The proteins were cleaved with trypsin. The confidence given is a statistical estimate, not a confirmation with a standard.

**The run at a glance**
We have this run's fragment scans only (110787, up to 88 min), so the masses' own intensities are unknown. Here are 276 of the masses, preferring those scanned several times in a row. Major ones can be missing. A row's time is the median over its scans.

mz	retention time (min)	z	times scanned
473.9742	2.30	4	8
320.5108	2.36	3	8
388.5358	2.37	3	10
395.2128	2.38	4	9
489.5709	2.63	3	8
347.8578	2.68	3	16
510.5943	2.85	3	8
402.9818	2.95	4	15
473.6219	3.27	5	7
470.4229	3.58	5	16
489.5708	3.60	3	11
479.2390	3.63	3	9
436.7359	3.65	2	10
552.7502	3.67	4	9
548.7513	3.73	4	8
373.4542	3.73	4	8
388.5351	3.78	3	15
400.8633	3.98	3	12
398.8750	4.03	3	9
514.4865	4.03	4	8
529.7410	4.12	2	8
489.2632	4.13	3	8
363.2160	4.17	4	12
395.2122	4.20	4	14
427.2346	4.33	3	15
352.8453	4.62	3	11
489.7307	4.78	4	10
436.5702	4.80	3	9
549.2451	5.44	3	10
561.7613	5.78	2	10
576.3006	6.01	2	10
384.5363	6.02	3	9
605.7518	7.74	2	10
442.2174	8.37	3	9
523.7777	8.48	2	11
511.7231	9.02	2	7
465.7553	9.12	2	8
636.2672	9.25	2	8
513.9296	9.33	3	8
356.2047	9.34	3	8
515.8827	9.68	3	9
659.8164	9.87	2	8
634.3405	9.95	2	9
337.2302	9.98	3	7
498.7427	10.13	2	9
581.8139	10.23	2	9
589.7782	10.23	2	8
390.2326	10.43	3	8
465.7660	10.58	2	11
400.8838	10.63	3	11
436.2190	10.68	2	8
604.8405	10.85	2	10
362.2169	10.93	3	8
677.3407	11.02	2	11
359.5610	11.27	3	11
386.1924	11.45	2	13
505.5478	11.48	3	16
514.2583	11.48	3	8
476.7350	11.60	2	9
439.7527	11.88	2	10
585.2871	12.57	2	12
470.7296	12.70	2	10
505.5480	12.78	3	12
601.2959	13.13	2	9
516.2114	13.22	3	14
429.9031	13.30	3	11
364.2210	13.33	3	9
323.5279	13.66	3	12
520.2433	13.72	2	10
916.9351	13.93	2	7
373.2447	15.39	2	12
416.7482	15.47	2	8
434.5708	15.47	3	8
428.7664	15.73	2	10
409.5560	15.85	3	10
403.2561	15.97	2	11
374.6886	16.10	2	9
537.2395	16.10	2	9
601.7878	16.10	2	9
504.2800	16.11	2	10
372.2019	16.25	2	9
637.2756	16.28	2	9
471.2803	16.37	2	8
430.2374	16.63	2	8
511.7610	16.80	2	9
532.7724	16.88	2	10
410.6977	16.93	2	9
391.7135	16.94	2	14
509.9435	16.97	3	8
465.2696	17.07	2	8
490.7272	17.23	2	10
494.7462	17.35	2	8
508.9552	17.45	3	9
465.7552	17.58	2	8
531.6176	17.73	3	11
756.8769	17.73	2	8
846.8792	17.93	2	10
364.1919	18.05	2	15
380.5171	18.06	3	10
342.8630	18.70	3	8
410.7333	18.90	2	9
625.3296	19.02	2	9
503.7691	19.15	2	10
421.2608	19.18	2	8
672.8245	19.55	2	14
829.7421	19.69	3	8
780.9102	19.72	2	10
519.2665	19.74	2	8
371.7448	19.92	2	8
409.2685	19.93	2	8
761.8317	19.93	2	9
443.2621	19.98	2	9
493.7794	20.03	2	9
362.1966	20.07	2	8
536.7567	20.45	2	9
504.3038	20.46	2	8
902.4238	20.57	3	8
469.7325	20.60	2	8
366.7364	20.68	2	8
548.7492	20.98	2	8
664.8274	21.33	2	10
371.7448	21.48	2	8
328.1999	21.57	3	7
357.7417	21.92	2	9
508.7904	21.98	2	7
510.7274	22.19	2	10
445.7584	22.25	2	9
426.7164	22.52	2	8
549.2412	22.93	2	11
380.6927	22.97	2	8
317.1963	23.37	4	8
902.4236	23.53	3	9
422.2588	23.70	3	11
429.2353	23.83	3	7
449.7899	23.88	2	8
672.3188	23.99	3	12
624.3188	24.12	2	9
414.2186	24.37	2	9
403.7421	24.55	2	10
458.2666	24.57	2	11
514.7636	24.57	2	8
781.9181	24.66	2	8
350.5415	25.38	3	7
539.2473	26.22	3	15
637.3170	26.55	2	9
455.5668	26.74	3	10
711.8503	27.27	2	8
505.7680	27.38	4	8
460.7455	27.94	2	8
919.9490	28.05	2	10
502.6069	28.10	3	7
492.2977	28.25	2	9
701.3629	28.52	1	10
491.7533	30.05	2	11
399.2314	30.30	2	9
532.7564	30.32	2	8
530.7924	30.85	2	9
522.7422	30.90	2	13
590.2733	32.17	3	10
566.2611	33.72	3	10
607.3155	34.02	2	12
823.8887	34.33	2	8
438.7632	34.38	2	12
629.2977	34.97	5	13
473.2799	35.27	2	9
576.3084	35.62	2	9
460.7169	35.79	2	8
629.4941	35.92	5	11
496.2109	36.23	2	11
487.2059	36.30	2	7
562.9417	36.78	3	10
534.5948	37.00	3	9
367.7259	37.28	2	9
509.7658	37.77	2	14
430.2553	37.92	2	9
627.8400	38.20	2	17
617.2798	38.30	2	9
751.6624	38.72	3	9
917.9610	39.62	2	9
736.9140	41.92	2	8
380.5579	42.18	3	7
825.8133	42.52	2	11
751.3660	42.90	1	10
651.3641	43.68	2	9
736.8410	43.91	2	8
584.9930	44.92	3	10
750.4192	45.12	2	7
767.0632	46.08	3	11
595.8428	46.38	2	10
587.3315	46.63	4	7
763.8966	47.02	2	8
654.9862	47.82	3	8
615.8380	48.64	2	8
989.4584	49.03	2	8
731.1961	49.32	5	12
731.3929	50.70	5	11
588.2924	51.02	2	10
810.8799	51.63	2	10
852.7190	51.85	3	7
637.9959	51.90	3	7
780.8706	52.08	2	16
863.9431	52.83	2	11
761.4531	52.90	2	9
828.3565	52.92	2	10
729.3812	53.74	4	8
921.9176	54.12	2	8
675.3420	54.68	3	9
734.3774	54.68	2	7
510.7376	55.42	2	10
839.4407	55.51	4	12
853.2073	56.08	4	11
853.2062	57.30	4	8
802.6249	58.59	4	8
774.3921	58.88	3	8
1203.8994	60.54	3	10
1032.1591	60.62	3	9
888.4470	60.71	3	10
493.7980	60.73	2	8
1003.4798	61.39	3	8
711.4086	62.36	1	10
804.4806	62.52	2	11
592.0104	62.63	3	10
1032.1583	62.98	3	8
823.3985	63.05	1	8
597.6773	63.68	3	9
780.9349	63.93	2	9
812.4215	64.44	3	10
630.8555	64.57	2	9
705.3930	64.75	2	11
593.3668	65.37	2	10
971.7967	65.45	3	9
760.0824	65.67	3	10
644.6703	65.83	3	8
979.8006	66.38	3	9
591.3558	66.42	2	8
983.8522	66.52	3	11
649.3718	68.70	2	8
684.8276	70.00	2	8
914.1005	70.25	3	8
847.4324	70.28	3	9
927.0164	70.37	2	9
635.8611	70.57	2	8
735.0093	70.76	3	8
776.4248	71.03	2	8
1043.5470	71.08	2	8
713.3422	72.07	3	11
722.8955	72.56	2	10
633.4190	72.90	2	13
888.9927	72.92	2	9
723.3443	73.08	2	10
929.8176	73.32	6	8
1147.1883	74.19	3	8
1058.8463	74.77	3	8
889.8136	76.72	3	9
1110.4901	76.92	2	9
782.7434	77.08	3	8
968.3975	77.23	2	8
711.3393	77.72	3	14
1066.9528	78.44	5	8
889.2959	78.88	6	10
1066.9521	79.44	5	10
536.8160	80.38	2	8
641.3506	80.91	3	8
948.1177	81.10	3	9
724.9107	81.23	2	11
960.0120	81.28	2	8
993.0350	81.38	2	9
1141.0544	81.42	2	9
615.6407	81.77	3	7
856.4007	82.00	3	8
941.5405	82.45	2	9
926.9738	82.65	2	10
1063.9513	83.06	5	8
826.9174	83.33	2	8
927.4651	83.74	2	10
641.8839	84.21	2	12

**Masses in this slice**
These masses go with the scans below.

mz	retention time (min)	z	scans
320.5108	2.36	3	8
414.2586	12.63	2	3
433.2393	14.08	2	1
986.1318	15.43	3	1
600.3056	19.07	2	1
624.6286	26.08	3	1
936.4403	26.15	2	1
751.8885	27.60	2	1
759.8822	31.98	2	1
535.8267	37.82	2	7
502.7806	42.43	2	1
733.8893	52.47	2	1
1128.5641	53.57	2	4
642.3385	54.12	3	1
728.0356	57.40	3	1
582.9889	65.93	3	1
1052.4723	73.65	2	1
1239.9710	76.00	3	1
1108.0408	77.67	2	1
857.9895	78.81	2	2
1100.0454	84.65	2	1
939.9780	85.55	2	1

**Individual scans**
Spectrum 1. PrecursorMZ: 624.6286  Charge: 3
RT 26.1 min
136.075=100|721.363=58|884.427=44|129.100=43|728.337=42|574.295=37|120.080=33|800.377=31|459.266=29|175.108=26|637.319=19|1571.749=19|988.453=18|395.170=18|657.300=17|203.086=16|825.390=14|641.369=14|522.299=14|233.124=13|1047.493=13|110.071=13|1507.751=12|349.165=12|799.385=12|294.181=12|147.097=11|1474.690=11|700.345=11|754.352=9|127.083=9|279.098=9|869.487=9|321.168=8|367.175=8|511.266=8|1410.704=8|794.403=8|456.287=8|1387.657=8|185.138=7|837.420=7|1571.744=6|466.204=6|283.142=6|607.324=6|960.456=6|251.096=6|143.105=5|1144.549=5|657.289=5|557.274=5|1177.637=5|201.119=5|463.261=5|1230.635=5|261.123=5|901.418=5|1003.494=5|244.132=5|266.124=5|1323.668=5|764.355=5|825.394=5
First choice: YVHQEAPYYFDNGIR
Posterior probability: 0.99
Fragment assignments:
mz,ion
459.266,y4+
574.295,y5+ +D
721.363,y6+ +F
884.427,y7+ +Y
1047.493,y8+ +Y
1144.549,y9+ +P
657.300,b5+
728.337,b6+ +A
825.390,b7+ +P
988.453,b8+ +Y
557.274,y5-NH3+
700.345,a6+
960.456,a8+
261.123,int PY
266.124,int HQ
395.170,int HQE
466.204,int HQEA
110.071,imm(H)
120.080,imm(F)
136.075,imm(Y)
Likely also present: AMVPSGASTGIHEALEM[+15.9949]R (3+, m/z 624.97): b2+ 203.086, y7+ 901.418, y13+ 1387.657, y14+ 1474.690, y15+ 1571.749

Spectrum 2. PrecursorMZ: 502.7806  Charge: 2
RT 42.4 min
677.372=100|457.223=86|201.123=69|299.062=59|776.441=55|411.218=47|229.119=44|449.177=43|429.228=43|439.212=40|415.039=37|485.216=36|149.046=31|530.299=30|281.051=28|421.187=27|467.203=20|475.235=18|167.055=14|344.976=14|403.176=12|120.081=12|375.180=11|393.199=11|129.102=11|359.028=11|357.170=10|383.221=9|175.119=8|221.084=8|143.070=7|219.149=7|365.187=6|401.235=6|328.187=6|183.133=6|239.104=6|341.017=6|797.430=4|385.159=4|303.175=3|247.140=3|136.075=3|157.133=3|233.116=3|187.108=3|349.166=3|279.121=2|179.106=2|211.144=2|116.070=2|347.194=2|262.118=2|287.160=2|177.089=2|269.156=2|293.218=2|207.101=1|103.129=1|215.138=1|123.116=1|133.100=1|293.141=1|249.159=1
First choice: DLVFNLQR
Posterior probability: 0.95
Fragment assignments:
mz,ion
175.119,y1+ +R
303.175,y2+ +Q
530.299,y4+ +NL
677.372,y5+ +F
776.441,y6+ +V
229.119,b2+ +DL
328.187,b3+ +V
201.123,a2+
120.081,imm(F)

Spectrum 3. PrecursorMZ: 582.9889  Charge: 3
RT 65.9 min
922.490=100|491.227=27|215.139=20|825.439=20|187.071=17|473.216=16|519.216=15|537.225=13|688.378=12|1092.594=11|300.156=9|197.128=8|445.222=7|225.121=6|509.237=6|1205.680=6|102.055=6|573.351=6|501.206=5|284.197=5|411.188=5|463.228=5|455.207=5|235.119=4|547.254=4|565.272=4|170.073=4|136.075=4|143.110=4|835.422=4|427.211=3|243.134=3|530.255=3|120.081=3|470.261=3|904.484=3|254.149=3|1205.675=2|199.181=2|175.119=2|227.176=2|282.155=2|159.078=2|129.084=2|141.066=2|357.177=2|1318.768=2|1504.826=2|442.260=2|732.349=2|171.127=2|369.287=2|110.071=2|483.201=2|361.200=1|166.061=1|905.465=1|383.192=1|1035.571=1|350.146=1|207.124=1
First choice: ELGELLGIPHDLVWR
Posterior probability: 0.99
Fragment assignments:
mz,ion
175.119,y1+ +R
361.200,y2+ +W
573.351,y4+ +LV
688.378,y5+ +D
825.439,y6+ +H
922.490,y7+ +P
1035.571,y8+ +I
1092.594,y9+ +G
1205.680,y10+ +L
1318.768,y11+ +L
1504.826,y13+ +GE
243.134,b2+ +EL
300.156,b3+ +G
904.484,y7-H2O+
905.465,y7-NH3+
225.121,b2-H2O+
411.188,b4-H2O+
102.055,a1+
215.139,a2+
159.078,int GE-CO
187.071,int GE
199.181,int LL-CO
207.124,int PH-CO
227.176,int LL
235.119,int PH
284.197,int LLG
350.146,int PHD
463.228,int IPHD
110.071,imm(H)

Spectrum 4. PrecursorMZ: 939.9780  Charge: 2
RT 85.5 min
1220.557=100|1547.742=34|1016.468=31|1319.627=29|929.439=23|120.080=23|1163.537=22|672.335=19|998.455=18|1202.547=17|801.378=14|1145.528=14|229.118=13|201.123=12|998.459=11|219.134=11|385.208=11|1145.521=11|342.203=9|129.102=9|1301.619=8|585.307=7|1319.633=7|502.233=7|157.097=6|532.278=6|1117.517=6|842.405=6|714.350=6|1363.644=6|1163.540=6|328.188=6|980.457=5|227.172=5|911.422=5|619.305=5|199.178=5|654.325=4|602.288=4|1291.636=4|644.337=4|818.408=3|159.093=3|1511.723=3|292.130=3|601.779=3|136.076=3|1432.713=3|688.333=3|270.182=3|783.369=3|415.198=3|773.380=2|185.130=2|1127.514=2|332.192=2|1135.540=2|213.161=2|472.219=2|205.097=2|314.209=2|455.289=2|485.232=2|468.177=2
First choice: SPGPYGIEQSFGVLDILS
Posterior probability: 0.99
Fragment assignments:
mz,ion
219.134,y2+ +LS
502.233,b5+
672.335,b7+ +GI
801.378,b8+ +E
929.439,b9+ +Q
1016.468,b10+ +S
1163.537,b11+ +F
1220.557,b12+ +G
1319.627,b13+ +V
1432.713,b14+ +L
1547.742,b15+ +D
201.123,y2-H2O+
314.209,y3-H2O+
654.325,b7-H2O+
783.369,b8-H2O+
911.422,b9-H2O+
998.459,b10-H2O+
1145.528,b11-H2O+
1202.547,b12-H2O+
1301.619,b13-H2O+
157.097,a2+
644.337,a7+
773.380,a8+
1135.540,a11+
1291.636,a13+
205.097,int FG
213.161,int VL
229.118,int LD
270.182,int GVL
292.130,int SFG
328.188,int VLD
342.203,int LDI
385.208,int GVLD
415.198,int PGPY
455.289,int LDIL
472.219,int PGPYG
585.307,int PGPYGI
688.333,int PYGIEQ
120.080,imm(F)
136.076,imm(Y)

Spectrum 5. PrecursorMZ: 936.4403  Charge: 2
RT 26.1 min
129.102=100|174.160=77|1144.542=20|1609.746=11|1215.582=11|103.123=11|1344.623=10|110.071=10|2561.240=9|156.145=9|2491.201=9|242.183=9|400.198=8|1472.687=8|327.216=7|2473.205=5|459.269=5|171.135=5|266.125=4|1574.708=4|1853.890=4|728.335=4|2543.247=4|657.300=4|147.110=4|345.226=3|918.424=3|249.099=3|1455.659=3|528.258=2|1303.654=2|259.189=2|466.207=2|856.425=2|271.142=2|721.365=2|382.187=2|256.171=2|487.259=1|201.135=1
Same neutral mass as scan 1, at another charge and at about the same time. The peaks in common include scan 1's b5+, b6+, y4+, y6+ and y9+.
First choice: YVHQEAPYYFDNGIR
Posterior probability: 0.99
Fragment assignments:
mz,ion
345.226,y3+ +GIR
459.269,y4+ +N
721.365,y6+ +FD
1144.542,y9+ +PYY
1215.582,y10+ +A
1344.623,y11+ +E
1472.687,y12+ +Q
1609.746,y13+ +H
400.198,b3+ +YVH
528.258,b4+ +Q
657.300,b5+ +E
728.335,b6+ +A
327.216,y3-H2O+
1455.659,y12-NH3+
382.187,b3-H2O+
466.207,int HQEA
110.071,imm(H)

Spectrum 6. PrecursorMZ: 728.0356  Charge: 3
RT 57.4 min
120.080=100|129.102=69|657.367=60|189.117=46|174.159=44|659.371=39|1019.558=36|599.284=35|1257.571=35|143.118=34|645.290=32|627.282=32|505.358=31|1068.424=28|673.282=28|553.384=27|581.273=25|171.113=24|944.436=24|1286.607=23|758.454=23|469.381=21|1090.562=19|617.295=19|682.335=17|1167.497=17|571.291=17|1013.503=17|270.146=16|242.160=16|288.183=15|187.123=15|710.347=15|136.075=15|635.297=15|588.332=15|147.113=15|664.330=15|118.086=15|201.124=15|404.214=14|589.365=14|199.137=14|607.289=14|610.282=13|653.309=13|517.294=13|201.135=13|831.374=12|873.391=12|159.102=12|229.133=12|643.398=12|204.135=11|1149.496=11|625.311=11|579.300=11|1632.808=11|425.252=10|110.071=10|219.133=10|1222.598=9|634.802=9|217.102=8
First choice: IKDTN[+0.9840]GAGDAFAGGFVAALAEGK as its M+1 isotope
Posterior probability: 0.90
Fragment assignments:
mz,ion
147.113,y1+ +K
204.135,y2+ +G
404.214,y4+ +AE
517.294,y5+ +L
588.332,y6+ +A
659.371,y7+ +A
758.454,y8+ +V
1019.558,y11+ +GGF
873.391,b9+
944.436,b10+ +A
610.282,b13++ +FAG
129.102,y1-H2O+
120.080,imm(F)

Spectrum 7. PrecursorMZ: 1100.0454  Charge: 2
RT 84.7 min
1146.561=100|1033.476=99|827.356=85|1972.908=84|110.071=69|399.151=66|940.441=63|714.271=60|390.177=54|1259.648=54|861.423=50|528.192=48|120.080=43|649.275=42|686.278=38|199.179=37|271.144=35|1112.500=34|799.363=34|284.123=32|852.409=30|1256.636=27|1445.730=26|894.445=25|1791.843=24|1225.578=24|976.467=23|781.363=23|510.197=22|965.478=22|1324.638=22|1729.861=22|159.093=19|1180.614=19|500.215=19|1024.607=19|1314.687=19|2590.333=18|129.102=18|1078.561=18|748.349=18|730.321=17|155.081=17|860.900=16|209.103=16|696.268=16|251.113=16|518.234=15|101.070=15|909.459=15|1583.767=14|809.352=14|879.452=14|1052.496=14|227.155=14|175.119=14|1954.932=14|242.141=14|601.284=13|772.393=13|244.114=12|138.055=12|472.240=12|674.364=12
First choice: LIPGEDEWILGDLVMQHAY
Posterior probability: 0.99
Fragment assignments:
mz,ion
390.177,y3+ +HAY
518.234,y4+ +Q
649.275,y5+ +M
748.349,y6+ +V
861.423,y7+ +L
976.467,y8+ +D
1033.476,y9+ +G
1146.561,y10+ +L
1259.648,y11+ +I
1445.730,y12+ +W
1972.908,y17+
940.441,b8+
965.478,b17-NH3++
199.179,a2+
155.081,int PG
209.103,int HA
284.123,int PGE
399.151,int PGED
528.192,int PGEDE
714.271,int PGEDEW
101.070,imm(Q)
110.071,imm(H)
159.093,imm(W)

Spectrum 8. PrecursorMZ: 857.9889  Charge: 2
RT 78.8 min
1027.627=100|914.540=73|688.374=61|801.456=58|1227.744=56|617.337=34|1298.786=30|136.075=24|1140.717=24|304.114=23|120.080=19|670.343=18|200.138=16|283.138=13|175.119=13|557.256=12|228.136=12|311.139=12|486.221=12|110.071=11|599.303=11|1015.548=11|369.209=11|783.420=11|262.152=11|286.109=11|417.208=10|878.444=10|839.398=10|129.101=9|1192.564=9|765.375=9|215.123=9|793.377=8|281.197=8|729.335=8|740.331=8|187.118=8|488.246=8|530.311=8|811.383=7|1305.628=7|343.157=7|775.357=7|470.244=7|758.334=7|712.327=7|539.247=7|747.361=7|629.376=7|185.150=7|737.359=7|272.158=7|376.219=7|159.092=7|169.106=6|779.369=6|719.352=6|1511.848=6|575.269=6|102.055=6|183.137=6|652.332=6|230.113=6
First choice: TSDLASIILLASLQNR
Posterior probability: 0.99
Fragment assignments:
mz,ion
175.119,y1+ +R
530.311,y4+ +LQN
617.337,y5+ +S
688.374,y6+ +A
801.456,y7+ +L
914.540,y8+ +L
1027.627,y9+ +I
1140.717,y10+ +I
1227.744,y11+ +S
1298.786,y12+ +A
304.114,b3+ +TSD
575.269,b6+ +LAS
286.109,b3-H2O+
557.256,b6-H2O+
670.343,b7-H2O+
783.420,b8-H2O+

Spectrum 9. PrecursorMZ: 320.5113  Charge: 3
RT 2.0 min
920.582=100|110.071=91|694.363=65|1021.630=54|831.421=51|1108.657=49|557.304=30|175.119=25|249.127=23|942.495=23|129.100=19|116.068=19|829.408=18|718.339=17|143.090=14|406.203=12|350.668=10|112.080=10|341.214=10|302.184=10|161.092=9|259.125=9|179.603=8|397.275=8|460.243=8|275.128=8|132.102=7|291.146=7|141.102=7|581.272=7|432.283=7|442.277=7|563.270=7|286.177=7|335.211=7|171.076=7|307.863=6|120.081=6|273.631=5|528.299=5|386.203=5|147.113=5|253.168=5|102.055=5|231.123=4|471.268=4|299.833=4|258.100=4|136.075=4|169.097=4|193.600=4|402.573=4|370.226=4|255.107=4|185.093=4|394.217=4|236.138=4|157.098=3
First choice: KHHDRPGL
Posterior probability: 0.99
Fragment assignments:
mz,ion
132.102,y1+ +L
286.177,y3+ +PG
442.277,y4+ +R
557.304,y5+ +D
694.363,y6+ +H
831.421,y7+ +H
386.203,b6++
193.600,b3-NH3++
406.203,b7-NH3++
110.071,imm(H)

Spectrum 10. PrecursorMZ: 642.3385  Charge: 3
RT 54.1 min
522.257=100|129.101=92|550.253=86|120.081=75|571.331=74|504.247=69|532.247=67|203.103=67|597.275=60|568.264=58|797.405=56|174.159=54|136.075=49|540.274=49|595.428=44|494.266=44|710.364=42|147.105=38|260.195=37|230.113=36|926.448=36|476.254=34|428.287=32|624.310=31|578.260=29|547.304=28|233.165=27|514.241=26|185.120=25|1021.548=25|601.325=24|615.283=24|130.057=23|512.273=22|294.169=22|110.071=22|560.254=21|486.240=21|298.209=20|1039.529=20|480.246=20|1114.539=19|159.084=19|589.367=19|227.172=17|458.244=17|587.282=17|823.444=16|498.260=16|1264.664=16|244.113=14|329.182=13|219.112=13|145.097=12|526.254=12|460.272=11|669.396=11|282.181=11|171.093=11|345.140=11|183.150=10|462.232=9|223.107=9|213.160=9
First choice: LLALSQEELESYSAELK as its M+2 isotope
Posterior probability: 0.99
Fragment assignments:
mz,ion
260.195,y2+ +LK
460.272,y4+ +AE
547.304,y5+ +S
710.364,y6+ +Y
797.405,y7+ +S
926.448,y8+ +E
1039.529,y9+ +L
227.172,b2+ +LL
298.209,b3+ +A
129.101,y1-H2O+
136.075,imm(Y)

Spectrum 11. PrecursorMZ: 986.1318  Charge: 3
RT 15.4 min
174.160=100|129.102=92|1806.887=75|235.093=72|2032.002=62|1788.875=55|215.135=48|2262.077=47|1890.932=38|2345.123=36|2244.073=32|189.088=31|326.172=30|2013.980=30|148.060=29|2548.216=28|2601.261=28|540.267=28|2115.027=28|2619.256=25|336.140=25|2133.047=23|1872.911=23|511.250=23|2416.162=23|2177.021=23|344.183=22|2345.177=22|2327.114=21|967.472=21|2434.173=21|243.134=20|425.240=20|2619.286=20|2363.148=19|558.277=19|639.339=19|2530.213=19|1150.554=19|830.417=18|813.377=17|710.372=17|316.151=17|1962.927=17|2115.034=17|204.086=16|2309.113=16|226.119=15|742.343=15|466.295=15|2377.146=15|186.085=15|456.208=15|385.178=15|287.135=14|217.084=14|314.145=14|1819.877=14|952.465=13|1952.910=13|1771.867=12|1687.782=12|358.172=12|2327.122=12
First choice: ELTVDVAANKPAHTETEPQTETANATSE as its M+2 isotope
Posterior probability: 0.60
Other possibilities: ELTVDVAANKPAHTETEPQTETAN[+0.9840]ATSE as its M+1 isotope - 0.40
The 1 Da shift has two readings: isotope or deamidation.
Fragment assignments under the best match:
mz,ion
148.060,y1+ +E
235.093,y2+ +S
336.140,y3+ +T
243.134,b2+ +EL
344.183,b3+ +T
558.277,b5+ +VD
1806.887,b17+
952.465,b18++ +P
2032.002,b19+ +Q
2133.047,b20+ +T
2262.077,b21+ +E
2363.148,b22+ +T
2434.173,b23+ +A
2548.216,b24+ +N
2619.256,b25+ +A
217.084,y2-H2O+
326.172,b3-H2O+
425.240,b4-H2O+
540.267,b5-H2O+
639.339,b6-H2O+
710.372,b7-H2O+
830.417,b16-H2O++
1788.875,b17-H2O+
2013.980,b19-H2O+
2115.034,b20-H2O+
2244.073,b21-H2O+
2345.123,b22-H2O+
2416.162,b23-H2O+
2530.213,b24-H2O+
2601.261,b25-H2O+
186.085,int AN
189.088,int TS
226.119,int PQ
287.135,int TAN
316.151,int TVD
358.172,int TANA
456.208,int TEPQ

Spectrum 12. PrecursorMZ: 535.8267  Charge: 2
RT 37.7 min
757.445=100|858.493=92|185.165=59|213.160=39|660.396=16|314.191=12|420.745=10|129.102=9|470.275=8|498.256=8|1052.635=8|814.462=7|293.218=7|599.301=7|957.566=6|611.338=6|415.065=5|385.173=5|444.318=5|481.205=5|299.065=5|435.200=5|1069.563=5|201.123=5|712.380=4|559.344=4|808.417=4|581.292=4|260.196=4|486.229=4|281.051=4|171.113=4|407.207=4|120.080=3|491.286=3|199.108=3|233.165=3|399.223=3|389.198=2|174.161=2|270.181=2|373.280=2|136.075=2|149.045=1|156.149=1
First choice: LVTPTDALLK
Posterior probability: 0.99
Fragment assignments:
mz,ion
260.196,y2+ +LK
373.280,y3+ +L
444.318,y4+ +A
559.344,y5+ +D
660.396,y6+ +T
757.445,y7+ +P
858.493,y8+ +T
957.566,y9+ +V
213.160,b2+ +LV
129.102,y1-H2O+
420.745,y8-H2O++
470.275,y9-H2O++
185.165,a2+
171.113,int TP-CO
199.108,int TP
201.123,int VT
385.173,int PTDA
399.223,int VTPT
498.256,int PTDAL
611.338,int PTDALL

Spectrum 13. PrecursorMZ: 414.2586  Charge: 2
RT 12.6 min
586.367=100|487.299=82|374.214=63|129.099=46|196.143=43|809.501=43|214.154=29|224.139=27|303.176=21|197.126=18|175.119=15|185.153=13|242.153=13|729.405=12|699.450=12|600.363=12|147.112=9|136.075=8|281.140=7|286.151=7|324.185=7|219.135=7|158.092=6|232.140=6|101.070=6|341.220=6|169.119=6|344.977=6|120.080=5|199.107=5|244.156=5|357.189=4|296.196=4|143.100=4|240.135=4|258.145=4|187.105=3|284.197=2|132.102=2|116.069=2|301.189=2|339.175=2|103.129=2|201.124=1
First choice: QLVLAAGR
Posterior probability: 0.99
Fragment assignments:
mz,ion
175.119,y1+ +R
232.140,y2+ +G
303.176,y3+ +A
374.214,y4+ +A
487.299,y5+ +L
244.156,y5++
586.367,y6+ +V
699.450,y7+ +L
242.153,b2+ +QL
341.220,b3+ +V
158.092,y1-NH3+
286.151,y3-NH3+
357.189,y4-NH3+
224.139,b2-H2O+
101.070,a1+
214.154,a2+
284.197,int VLA

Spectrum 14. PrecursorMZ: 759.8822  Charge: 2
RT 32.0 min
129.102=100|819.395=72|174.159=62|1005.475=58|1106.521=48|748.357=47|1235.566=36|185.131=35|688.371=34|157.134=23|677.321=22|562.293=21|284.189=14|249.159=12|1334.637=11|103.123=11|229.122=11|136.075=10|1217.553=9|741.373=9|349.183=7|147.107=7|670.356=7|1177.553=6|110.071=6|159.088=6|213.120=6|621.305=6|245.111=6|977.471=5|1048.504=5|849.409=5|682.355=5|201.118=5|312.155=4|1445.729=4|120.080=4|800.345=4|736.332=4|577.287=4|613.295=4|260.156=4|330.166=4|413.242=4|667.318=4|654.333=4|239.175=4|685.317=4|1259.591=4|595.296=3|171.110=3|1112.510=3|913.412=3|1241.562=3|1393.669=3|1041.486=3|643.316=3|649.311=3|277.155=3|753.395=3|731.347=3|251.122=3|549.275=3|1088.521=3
First choice: ALVETWAADNVSSR
Posterior probability: 0.99
Fragment assignments:
mz,ion
349.183,y3+ +SSR
562.293,y5+ +NV
677.321,y6+ +D
748.357,y7+ +A
819.395,y8+ +A
1005.475,y9+ +W
1106.521,y10+ +T
1235.566,y11+ +E
1334.637,y12+ +V
185.131,b2+ +AL
413.242,b4+ +VE
1088.521,y10-H2O+
1217.553,y11-H2O+
682.355,b6-H2O+
753.395,b7-H2O+
157.134,a2+
312.155,int VET-H2O
330.166,int VET

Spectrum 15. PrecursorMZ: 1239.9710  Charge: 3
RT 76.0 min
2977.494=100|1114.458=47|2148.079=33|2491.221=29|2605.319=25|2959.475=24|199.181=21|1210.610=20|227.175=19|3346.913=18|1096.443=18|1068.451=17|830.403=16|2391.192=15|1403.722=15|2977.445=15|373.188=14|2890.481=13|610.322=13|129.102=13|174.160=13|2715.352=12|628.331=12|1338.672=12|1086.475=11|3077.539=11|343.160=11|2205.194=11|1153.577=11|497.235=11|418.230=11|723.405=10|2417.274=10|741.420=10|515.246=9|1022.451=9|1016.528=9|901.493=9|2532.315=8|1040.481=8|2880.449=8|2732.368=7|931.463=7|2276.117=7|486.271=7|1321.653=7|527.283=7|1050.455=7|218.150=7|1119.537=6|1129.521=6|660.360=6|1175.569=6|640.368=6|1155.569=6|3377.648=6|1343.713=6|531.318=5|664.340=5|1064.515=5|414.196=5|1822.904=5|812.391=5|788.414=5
First choice: LILGGDATPFQLTNEPLDLEEIQGHDLQEIAEAK
Posterior probability: 0.99
Fragment assignments:
mz,ion
218.150,y2+ +AK
418.230,y4+ +AE
531.318,y5+ +I
660.360,y6+ +E
788.414,y7+ +Q
901.493,y8+ +L
1016.528,y9+ +D
1153.577,y10+ +H
1210.610,y11+ +G
1338.672,y12+ +Q
1822.904,y16+
2148.079,y19+ +PLD
2391.192,y21+ +NE
2605.319,y23+ +LT
2880.449,y25+ +FQ
2977.494,y26+ +P
227.175,b2+ +LI
640.368,b7+
741.420,b8+ +T
129.102,y1-H2O+
1321.653,y12-NH3+
2715.352,y24-H2O+
2959.475,y26-H2O+
723.405,b8-H2O+
2491.221,b23-NH3+
199.181,a2+
343.160,int LGGD
373.188,int PFQ
486.271,int PFQL

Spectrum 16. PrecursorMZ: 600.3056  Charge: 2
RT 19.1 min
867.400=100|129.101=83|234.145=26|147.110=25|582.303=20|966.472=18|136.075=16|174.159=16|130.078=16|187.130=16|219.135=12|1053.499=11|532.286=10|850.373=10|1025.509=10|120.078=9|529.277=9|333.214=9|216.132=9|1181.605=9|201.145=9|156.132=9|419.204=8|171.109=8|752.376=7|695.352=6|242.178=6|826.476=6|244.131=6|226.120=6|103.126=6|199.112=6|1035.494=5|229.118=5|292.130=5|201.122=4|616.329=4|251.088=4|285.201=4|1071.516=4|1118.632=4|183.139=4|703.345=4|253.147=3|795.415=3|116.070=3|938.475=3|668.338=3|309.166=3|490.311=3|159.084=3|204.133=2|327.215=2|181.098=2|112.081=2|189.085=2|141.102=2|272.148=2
First choice: RFDIYGDVSK
Posterior probability: 0.99
Fragment assignments:
mz,ion
234.145,y2+ +SK
333.214,y3+ +V
419.204,b3+ +RFD
532.286,b4+ +I
695.352,b5+ +Y
752.376,b6+ +G
867.400,b7+ +D
966.472,b8+ +V
1053.499,b9+ +S
129.101,y1-H2O+
216.132,y2-H2O+
244.131,y5-H2O++
850.373,b7-NH3+
1035.494,b9-H2O+
938.475,a8+
1025.509,a9+
201.122,int DI-CO
229.118,int DI
136.075,imm(Y)

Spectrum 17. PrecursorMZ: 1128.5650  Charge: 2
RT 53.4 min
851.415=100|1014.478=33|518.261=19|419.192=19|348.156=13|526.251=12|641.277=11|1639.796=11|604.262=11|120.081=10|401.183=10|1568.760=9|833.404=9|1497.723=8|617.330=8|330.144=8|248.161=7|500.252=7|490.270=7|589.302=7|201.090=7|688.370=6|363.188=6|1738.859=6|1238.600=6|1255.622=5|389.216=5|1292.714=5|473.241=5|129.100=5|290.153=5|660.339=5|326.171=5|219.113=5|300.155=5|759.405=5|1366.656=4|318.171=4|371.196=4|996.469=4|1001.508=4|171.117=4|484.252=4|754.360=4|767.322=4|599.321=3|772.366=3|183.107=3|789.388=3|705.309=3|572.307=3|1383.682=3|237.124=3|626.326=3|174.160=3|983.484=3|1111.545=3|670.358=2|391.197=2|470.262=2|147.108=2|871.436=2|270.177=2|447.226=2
First choice: EAFAVVAANQQLYPLDYDTK
Posterior probability: 0.99
Fragment assignments:
mz,ion
248.161,y2+ +TK
363.188,y3+ +D
526.251,y4+ +Y
641.277,y5+ +D
754.360,y6+ +L
851.415,y7+ +P
1014.478,y8+ +Y
1255.622,y10+ +QL
1383.682,y11+ +Q
1497.723,y12+ +N
1568.760,y13+ +A
1639.796,y14+ +A
1738.859,y15+ +V
348.156,b3+ +EAF
419.192,b4+ +A
518.261,b5+ +V
617.330,b6+ +V
688.370,b7+ +A
759.405,b8+ +A
1001.508,b10+ +NQ
833.404,y7-H2O+
996.469,y8-H2O+
1238.600,y10-NH3+
1366.656,y11-NH3+
330.144,b3-H2O+
401.183,b4-H2O+
500.252,b5-H2O+
599.321,b6-H2O+
670.358,b7-H2O+
1111.545,b11-H2O+
391.197,a4+
490.270,a5+
219.113,int AF
290.153,int AFA
326.171,int PLD
389.216,int AFAV
484.252,int NQQL
604.262,int PLDYD
705.309,int PLDYDT
120.081,imm(F)

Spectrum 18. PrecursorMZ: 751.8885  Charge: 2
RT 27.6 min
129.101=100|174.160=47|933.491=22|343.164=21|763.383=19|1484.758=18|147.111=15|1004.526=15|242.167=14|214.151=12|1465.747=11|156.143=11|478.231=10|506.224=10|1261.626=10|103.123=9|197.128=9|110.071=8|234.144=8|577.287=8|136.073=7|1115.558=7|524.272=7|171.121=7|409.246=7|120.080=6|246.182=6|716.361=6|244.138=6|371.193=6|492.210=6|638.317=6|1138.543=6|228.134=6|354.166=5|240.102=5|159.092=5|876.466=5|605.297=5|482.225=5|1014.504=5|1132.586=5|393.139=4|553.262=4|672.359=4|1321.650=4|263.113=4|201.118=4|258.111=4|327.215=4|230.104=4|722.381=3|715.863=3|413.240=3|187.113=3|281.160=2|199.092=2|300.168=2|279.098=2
First choice: QLEQAGISVDDISK
Posterior probability: 0.99
Fragment assignments:
mz,ion
147.111,y1+ +K
234.144,y2+ +S
577.287,y5+ +DDI
763.383,y7+ +SV
876.466,y8+ +I
933.491,y9+ +G
1004.526,y10+ +A
1132.586,y11+ +Q
1261.626,y12+ +E
371.193,b3+ +QLE
129.101,y1-H2O+
1115.558,y11-NH3+
354.166,b3-NH3+
482.225,b4-NH3+
553.262,b5-NH3+
722.381,b7-H2O+
1138.543,b11-H2O+

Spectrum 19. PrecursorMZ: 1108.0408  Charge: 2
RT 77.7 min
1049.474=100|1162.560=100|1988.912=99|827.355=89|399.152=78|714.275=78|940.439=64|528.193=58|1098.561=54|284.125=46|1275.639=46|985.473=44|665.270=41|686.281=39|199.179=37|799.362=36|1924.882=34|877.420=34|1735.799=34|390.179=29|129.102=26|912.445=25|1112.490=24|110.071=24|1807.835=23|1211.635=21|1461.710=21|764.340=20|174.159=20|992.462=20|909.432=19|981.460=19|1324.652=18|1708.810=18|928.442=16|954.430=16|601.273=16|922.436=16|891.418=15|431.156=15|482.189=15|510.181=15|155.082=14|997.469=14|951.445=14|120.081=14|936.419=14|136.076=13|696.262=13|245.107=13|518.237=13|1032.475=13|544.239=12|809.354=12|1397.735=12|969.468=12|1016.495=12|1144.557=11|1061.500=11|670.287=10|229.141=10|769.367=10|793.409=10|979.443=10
Against scan 7, this peptide measures about 15.99 Da heavier. Shared peaks include scan 7's b8+, y3+ and y4+. Moved by the same mass: scan 7's y5+ to 665.270, y6+ to 764.340, y7+ to 877.420, y8+ to 992.462, y9+ to 1049.474.
First choice: LIPGEDEWILGDLVM[+15.9949]QHAY
Posterior probability: 0.99
Fragment assignments:
mz,ion
390.179,y3+ +HAY
518.237,y4+ +Q
665.270,y5+ +M[+15.9949]
764.340,y6+ +V
877.420,y7+ +L
992.462,y8+ +D
1049.474,y9+ +G
1162.560,y10+ +L
1275.639,y11+ +I
1461.710,y12+ +W
1988.912,y17+
940.439,b8+
601.273,y5-CH4SO+
985.473,y9-CH4SO+
1098.561,y10-CH4SO+
1144.557,y10-H2O+
922.436,b8-H2O+
199.179,a2+
912.445,a8+
284.125,int PGE
399.152,int PGED
431.156,int DEW
528.193,int PGEDE
544.239,int DEWI
714.275,int PGEDEW
110.071,imm(H)
136.076,imm(Y)

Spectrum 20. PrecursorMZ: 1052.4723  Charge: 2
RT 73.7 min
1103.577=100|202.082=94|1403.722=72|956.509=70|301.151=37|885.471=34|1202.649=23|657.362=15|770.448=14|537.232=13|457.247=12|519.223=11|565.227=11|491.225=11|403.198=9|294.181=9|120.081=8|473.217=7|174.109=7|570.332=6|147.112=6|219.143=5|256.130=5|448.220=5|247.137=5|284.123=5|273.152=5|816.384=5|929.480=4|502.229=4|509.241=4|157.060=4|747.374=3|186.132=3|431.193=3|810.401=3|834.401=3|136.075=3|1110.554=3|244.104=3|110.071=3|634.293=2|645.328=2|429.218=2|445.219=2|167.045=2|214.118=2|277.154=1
First choice: unassigned

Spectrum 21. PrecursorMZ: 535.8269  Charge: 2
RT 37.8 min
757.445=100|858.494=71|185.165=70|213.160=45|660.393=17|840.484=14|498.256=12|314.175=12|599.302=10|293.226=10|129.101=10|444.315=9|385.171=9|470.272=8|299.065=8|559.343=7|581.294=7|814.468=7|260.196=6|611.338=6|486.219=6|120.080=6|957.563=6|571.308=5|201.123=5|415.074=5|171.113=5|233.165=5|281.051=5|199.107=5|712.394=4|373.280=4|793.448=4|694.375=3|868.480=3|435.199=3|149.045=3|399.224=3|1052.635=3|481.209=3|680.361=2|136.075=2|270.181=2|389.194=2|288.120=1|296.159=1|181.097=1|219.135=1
The same precursor as scan 12 and at about the same time. Recurring here: scan 12's y2+, y3+, y4+, y5+, y6+, y7+, y8+ and y9+.
First choice: LVTPTDALLK
Posterior probability: 0.99
Fragment assignments:
mz,ion
260.196,y2+ +LK
373.280,y3+ +L
444.315,y4+ +A
559.343,y5+ +D
660.393,y6+ +T
757.445,y7+ +P
858.494,y8+ +T
957.563,y9+ +V
213.160,b2+ +LV
129.101,y1-H2O+
840.484,y8-H2O+
680.361,b7-H2O+
793.448,b8-H2O+
185.165,a2+
171.113,int TP-CO
181.097,int TP-H2O
199.107,int TP
201.123,int VT
288.120,int TDA
385.171,int PTDA
399.224,int VTPT
498.256,int PTDAL
611.338,int PTDALL

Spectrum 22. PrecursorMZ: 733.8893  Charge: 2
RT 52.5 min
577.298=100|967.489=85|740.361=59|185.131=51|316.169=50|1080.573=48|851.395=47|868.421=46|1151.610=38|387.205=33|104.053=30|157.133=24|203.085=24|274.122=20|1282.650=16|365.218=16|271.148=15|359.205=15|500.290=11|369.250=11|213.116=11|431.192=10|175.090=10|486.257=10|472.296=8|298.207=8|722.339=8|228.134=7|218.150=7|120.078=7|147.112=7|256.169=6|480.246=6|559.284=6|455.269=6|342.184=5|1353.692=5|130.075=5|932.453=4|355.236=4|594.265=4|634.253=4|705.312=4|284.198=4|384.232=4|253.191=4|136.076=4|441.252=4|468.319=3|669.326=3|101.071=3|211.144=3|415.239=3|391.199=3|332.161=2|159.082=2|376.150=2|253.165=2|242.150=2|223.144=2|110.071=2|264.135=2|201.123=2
First choice: LAMALVQYPDFAK
Posterior probability: 0.99
Fragment assignments:
mz,ion
147.112,y1+ +K
218.150,y2+ +A
365.218,y3+ +F
480.246,y4+ +D
577.298,y5+ +P
740.361,y6+ +Y
868.421,y7+ +Q
967.489,y8+ +V
1080.573,y9+ +L
1151.610,y10+ +A
1282.650,y11+ +M
1353.692,y12+ +A
185.131,b2+ +LA
316.169,b3+ +M
387.205,b4+ +A
500.290,b5+ +L
201.123,y2-NH3+
559.284,y5-H2O+
851.395,y7-NH3+
157.133,a2+
472.296,a5+
175.090,int AM-CO
203.085,int AM
228.134,int VQ
274.122,int AMA
284.198,int ALV
376.150,int YPD
391.199,int VQY
415.239,int MALV
431.192,int PDFA
101.071,imm(Q)
104.053,imm(M)
136.076,imm(Y)

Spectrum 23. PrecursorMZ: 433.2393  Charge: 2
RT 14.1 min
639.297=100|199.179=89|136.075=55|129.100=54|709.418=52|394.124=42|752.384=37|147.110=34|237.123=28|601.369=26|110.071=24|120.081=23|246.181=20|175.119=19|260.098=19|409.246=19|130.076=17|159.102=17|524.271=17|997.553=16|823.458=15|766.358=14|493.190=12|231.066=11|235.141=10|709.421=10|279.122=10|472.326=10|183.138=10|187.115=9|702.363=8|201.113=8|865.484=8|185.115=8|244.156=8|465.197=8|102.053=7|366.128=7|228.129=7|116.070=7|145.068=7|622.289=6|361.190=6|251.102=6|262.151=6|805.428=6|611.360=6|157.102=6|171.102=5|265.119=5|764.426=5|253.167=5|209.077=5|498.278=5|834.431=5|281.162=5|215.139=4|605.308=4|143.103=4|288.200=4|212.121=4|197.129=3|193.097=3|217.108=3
First choice: TYEAIIR
Posterior probability: 0.90
Fragment assignments:
mz,ion
175.119,y1+ +R
288.200,y2+ +I
472.326,y4+ +AI
601.369,y5+ +E
764.426,y6+ +Y
265.119,b2+ +TY
465.197,b4+ +EA
237.123,a2+
136.075,imm(Y)

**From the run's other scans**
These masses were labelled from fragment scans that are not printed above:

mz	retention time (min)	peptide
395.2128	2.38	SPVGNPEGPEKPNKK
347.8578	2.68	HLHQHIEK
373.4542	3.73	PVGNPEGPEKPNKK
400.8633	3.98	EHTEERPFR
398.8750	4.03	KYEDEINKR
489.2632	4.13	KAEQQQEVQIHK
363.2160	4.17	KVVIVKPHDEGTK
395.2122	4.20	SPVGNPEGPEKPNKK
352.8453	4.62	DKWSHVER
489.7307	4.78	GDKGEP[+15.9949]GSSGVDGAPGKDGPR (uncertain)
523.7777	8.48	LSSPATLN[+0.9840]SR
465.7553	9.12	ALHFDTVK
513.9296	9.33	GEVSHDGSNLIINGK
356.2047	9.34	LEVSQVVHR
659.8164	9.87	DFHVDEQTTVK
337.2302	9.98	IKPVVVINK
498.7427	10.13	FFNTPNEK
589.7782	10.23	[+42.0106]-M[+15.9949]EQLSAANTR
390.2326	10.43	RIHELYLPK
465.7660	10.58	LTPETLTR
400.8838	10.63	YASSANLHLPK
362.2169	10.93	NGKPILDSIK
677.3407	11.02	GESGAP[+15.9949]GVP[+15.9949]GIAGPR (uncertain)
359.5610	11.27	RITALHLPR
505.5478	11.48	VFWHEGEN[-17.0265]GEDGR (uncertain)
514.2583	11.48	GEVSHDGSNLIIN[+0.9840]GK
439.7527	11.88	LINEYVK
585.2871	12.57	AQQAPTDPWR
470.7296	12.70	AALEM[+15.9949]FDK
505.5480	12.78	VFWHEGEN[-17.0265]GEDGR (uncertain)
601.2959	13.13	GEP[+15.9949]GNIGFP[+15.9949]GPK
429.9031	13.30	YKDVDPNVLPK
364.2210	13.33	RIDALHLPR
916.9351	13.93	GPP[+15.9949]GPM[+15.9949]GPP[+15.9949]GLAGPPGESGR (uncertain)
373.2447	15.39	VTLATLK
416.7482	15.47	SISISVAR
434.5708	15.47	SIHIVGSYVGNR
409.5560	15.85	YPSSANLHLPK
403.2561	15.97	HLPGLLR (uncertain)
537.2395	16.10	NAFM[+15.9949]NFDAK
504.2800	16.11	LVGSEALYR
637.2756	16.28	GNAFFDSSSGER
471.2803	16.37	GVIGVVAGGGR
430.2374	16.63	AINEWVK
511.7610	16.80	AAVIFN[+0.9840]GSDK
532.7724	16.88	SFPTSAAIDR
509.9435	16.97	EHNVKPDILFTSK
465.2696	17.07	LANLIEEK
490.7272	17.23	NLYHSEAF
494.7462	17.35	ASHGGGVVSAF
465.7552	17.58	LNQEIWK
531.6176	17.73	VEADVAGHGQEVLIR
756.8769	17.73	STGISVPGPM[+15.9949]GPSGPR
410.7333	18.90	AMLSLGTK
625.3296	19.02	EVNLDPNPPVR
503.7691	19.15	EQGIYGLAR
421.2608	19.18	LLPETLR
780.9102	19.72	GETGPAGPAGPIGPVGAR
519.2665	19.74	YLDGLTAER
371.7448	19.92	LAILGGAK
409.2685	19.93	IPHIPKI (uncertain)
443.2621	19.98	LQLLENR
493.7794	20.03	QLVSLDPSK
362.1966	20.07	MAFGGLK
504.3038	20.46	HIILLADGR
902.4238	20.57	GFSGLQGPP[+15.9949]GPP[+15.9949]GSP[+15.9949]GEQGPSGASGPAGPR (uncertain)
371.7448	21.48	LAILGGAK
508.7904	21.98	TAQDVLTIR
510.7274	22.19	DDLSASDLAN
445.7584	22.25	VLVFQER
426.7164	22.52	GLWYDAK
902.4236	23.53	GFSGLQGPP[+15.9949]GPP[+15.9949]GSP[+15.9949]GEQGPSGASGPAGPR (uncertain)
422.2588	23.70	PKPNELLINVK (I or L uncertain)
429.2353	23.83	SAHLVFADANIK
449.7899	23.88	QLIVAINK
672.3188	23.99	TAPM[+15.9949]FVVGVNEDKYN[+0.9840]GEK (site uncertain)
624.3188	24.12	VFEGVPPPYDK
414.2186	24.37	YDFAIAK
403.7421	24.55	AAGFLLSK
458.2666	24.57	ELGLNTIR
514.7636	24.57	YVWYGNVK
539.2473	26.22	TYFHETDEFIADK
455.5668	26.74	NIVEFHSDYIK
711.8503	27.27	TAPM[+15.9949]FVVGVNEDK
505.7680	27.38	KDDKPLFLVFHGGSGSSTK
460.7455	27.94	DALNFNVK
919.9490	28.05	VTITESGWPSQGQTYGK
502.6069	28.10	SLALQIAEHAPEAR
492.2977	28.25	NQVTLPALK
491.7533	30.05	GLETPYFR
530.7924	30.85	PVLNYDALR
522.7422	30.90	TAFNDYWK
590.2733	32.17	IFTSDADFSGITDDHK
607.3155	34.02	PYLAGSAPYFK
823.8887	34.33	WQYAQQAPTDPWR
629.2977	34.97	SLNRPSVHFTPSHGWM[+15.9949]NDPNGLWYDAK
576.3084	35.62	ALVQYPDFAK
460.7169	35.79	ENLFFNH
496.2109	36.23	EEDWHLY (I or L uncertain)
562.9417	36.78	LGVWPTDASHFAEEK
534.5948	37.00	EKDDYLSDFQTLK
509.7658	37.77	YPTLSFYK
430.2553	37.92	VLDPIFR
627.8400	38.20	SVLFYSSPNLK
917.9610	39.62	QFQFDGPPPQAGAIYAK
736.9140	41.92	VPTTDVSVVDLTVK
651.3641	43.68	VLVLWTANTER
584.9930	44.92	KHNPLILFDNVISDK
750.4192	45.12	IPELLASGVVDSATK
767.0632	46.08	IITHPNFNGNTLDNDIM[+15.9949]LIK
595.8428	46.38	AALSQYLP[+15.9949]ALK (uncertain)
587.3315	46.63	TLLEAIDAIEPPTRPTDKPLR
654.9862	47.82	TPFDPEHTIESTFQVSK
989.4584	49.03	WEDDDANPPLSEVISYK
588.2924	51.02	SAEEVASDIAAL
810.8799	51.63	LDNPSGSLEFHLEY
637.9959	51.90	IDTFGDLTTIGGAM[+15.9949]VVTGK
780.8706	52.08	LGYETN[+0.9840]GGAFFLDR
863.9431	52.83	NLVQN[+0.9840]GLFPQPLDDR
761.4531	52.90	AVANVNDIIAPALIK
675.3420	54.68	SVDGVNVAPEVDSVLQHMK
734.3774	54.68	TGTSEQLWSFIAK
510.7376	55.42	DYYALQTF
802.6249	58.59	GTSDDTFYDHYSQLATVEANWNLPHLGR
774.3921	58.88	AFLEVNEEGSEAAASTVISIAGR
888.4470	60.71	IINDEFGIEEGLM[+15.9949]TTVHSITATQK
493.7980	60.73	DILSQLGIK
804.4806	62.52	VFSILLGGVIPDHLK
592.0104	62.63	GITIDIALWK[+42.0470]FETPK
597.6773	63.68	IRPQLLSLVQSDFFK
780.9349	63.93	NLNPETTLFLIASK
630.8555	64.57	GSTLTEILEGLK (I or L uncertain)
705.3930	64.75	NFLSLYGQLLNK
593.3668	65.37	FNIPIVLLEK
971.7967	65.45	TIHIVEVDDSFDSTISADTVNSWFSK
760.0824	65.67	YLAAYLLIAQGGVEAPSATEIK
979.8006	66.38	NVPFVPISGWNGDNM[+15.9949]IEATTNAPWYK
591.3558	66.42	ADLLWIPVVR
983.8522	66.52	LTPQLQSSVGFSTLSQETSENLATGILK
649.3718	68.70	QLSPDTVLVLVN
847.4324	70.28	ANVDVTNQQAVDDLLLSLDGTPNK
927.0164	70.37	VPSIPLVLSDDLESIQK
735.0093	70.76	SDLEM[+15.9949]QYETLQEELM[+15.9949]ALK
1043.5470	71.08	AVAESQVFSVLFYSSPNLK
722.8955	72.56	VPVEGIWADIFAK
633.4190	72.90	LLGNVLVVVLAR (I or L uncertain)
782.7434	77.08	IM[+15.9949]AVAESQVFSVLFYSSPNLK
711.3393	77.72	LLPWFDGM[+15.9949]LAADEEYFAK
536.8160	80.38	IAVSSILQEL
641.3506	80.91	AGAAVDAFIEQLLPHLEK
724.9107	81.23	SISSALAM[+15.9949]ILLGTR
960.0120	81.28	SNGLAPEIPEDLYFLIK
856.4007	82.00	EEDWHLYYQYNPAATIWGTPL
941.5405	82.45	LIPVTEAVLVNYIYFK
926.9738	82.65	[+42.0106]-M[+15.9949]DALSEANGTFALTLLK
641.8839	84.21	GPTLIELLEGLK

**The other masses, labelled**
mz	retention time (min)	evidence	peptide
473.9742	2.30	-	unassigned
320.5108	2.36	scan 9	KHHDRPGL
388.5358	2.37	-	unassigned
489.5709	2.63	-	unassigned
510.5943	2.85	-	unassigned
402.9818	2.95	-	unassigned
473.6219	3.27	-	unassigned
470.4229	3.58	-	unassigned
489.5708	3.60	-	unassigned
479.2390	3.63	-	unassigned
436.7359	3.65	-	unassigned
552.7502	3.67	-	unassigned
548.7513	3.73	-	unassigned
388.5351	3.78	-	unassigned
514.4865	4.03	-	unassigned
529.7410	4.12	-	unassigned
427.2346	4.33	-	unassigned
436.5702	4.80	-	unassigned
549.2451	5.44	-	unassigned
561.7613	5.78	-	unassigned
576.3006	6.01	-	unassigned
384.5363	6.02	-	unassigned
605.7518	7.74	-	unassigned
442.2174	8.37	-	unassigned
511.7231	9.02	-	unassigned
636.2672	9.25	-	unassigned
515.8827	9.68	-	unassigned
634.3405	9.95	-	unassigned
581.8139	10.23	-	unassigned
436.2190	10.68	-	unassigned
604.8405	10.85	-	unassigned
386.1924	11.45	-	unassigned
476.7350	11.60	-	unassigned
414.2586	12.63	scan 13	QLVLAAGR
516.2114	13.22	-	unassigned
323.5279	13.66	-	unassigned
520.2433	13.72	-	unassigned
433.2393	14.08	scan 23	TYEAIIR
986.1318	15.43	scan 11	ELTVDVAANKPAHTETEPQTETANATSE as its M+2 isotope (uncertain)
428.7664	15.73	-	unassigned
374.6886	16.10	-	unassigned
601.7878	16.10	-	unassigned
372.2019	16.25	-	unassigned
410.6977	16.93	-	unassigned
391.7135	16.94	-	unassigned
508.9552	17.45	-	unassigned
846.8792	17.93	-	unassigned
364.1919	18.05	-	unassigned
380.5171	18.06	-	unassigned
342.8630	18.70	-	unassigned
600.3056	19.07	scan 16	RFDIYGDVSK
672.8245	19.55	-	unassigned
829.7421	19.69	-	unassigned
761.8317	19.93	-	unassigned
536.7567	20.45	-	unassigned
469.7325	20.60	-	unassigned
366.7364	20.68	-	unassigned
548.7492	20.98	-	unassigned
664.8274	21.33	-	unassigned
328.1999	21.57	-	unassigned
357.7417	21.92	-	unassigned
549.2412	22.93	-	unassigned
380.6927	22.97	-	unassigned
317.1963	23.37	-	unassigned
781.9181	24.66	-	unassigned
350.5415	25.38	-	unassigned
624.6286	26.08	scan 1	YVHQEAPYYFDNGIR
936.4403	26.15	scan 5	YVHQEAPYYFDNGIR
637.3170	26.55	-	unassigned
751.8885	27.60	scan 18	QLEQAGISVDDISK
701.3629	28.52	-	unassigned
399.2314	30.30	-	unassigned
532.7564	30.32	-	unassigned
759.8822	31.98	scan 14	ALVETWAADNVSSR
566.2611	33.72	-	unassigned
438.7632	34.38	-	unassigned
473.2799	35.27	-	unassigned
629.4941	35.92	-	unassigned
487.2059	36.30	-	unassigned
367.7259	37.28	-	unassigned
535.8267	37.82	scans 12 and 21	LVTPTDALLK
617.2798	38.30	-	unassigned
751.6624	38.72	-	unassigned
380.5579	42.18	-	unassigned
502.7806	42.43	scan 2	DLVFNLQR
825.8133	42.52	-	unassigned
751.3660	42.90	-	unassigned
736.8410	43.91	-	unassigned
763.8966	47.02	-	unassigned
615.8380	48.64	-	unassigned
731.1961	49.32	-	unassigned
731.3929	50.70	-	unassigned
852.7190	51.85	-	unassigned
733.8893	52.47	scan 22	LAMALVQYPDFAK
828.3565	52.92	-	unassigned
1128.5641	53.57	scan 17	EAFAVVAANQQLYPLDYDTK
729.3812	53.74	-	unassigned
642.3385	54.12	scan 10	LLALSQEELESYSAELK as its M+2 isotope
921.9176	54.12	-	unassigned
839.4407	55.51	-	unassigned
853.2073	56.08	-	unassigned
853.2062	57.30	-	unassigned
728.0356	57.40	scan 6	IKDTN[+0.9840]GAGDAFAGGFVAALAEGK as its M+1 isotope
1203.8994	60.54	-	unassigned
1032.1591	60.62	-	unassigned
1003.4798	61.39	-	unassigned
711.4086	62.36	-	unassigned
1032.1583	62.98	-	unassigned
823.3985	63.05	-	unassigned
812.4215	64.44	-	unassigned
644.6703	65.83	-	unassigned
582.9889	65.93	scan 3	ELGELLGIPHDLVWR
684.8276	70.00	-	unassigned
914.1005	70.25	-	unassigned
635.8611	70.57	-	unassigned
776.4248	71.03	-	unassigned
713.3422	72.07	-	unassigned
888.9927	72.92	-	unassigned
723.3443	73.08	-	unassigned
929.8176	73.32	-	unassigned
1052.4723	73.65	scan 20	unassigned
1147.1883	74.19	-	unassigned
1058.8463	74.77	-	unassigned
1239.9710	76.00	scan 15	LILGGDATPFQLTNEPLDLEEIQGHDLQEIAEAK
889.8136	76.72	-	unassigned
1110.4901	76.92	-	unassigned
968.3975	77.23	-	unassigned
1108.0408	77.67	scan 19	LIPGEDEWILGDLVM[+15.9949]QHAY
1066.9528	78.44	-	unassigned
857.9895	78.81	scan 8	TSDLASIILLASLQNR
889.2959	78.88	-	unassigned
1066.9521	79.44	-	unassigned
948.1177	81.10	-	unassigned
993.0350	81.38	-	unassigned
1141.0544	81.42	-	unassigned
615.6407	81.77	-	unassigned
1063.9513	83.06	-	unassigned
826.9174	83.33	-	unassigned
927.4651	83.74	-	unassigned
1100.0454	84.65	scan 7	LIPGEDEWILGDLVMQHAY
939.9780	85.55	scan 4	SPGPYGIEQSFGVLDILS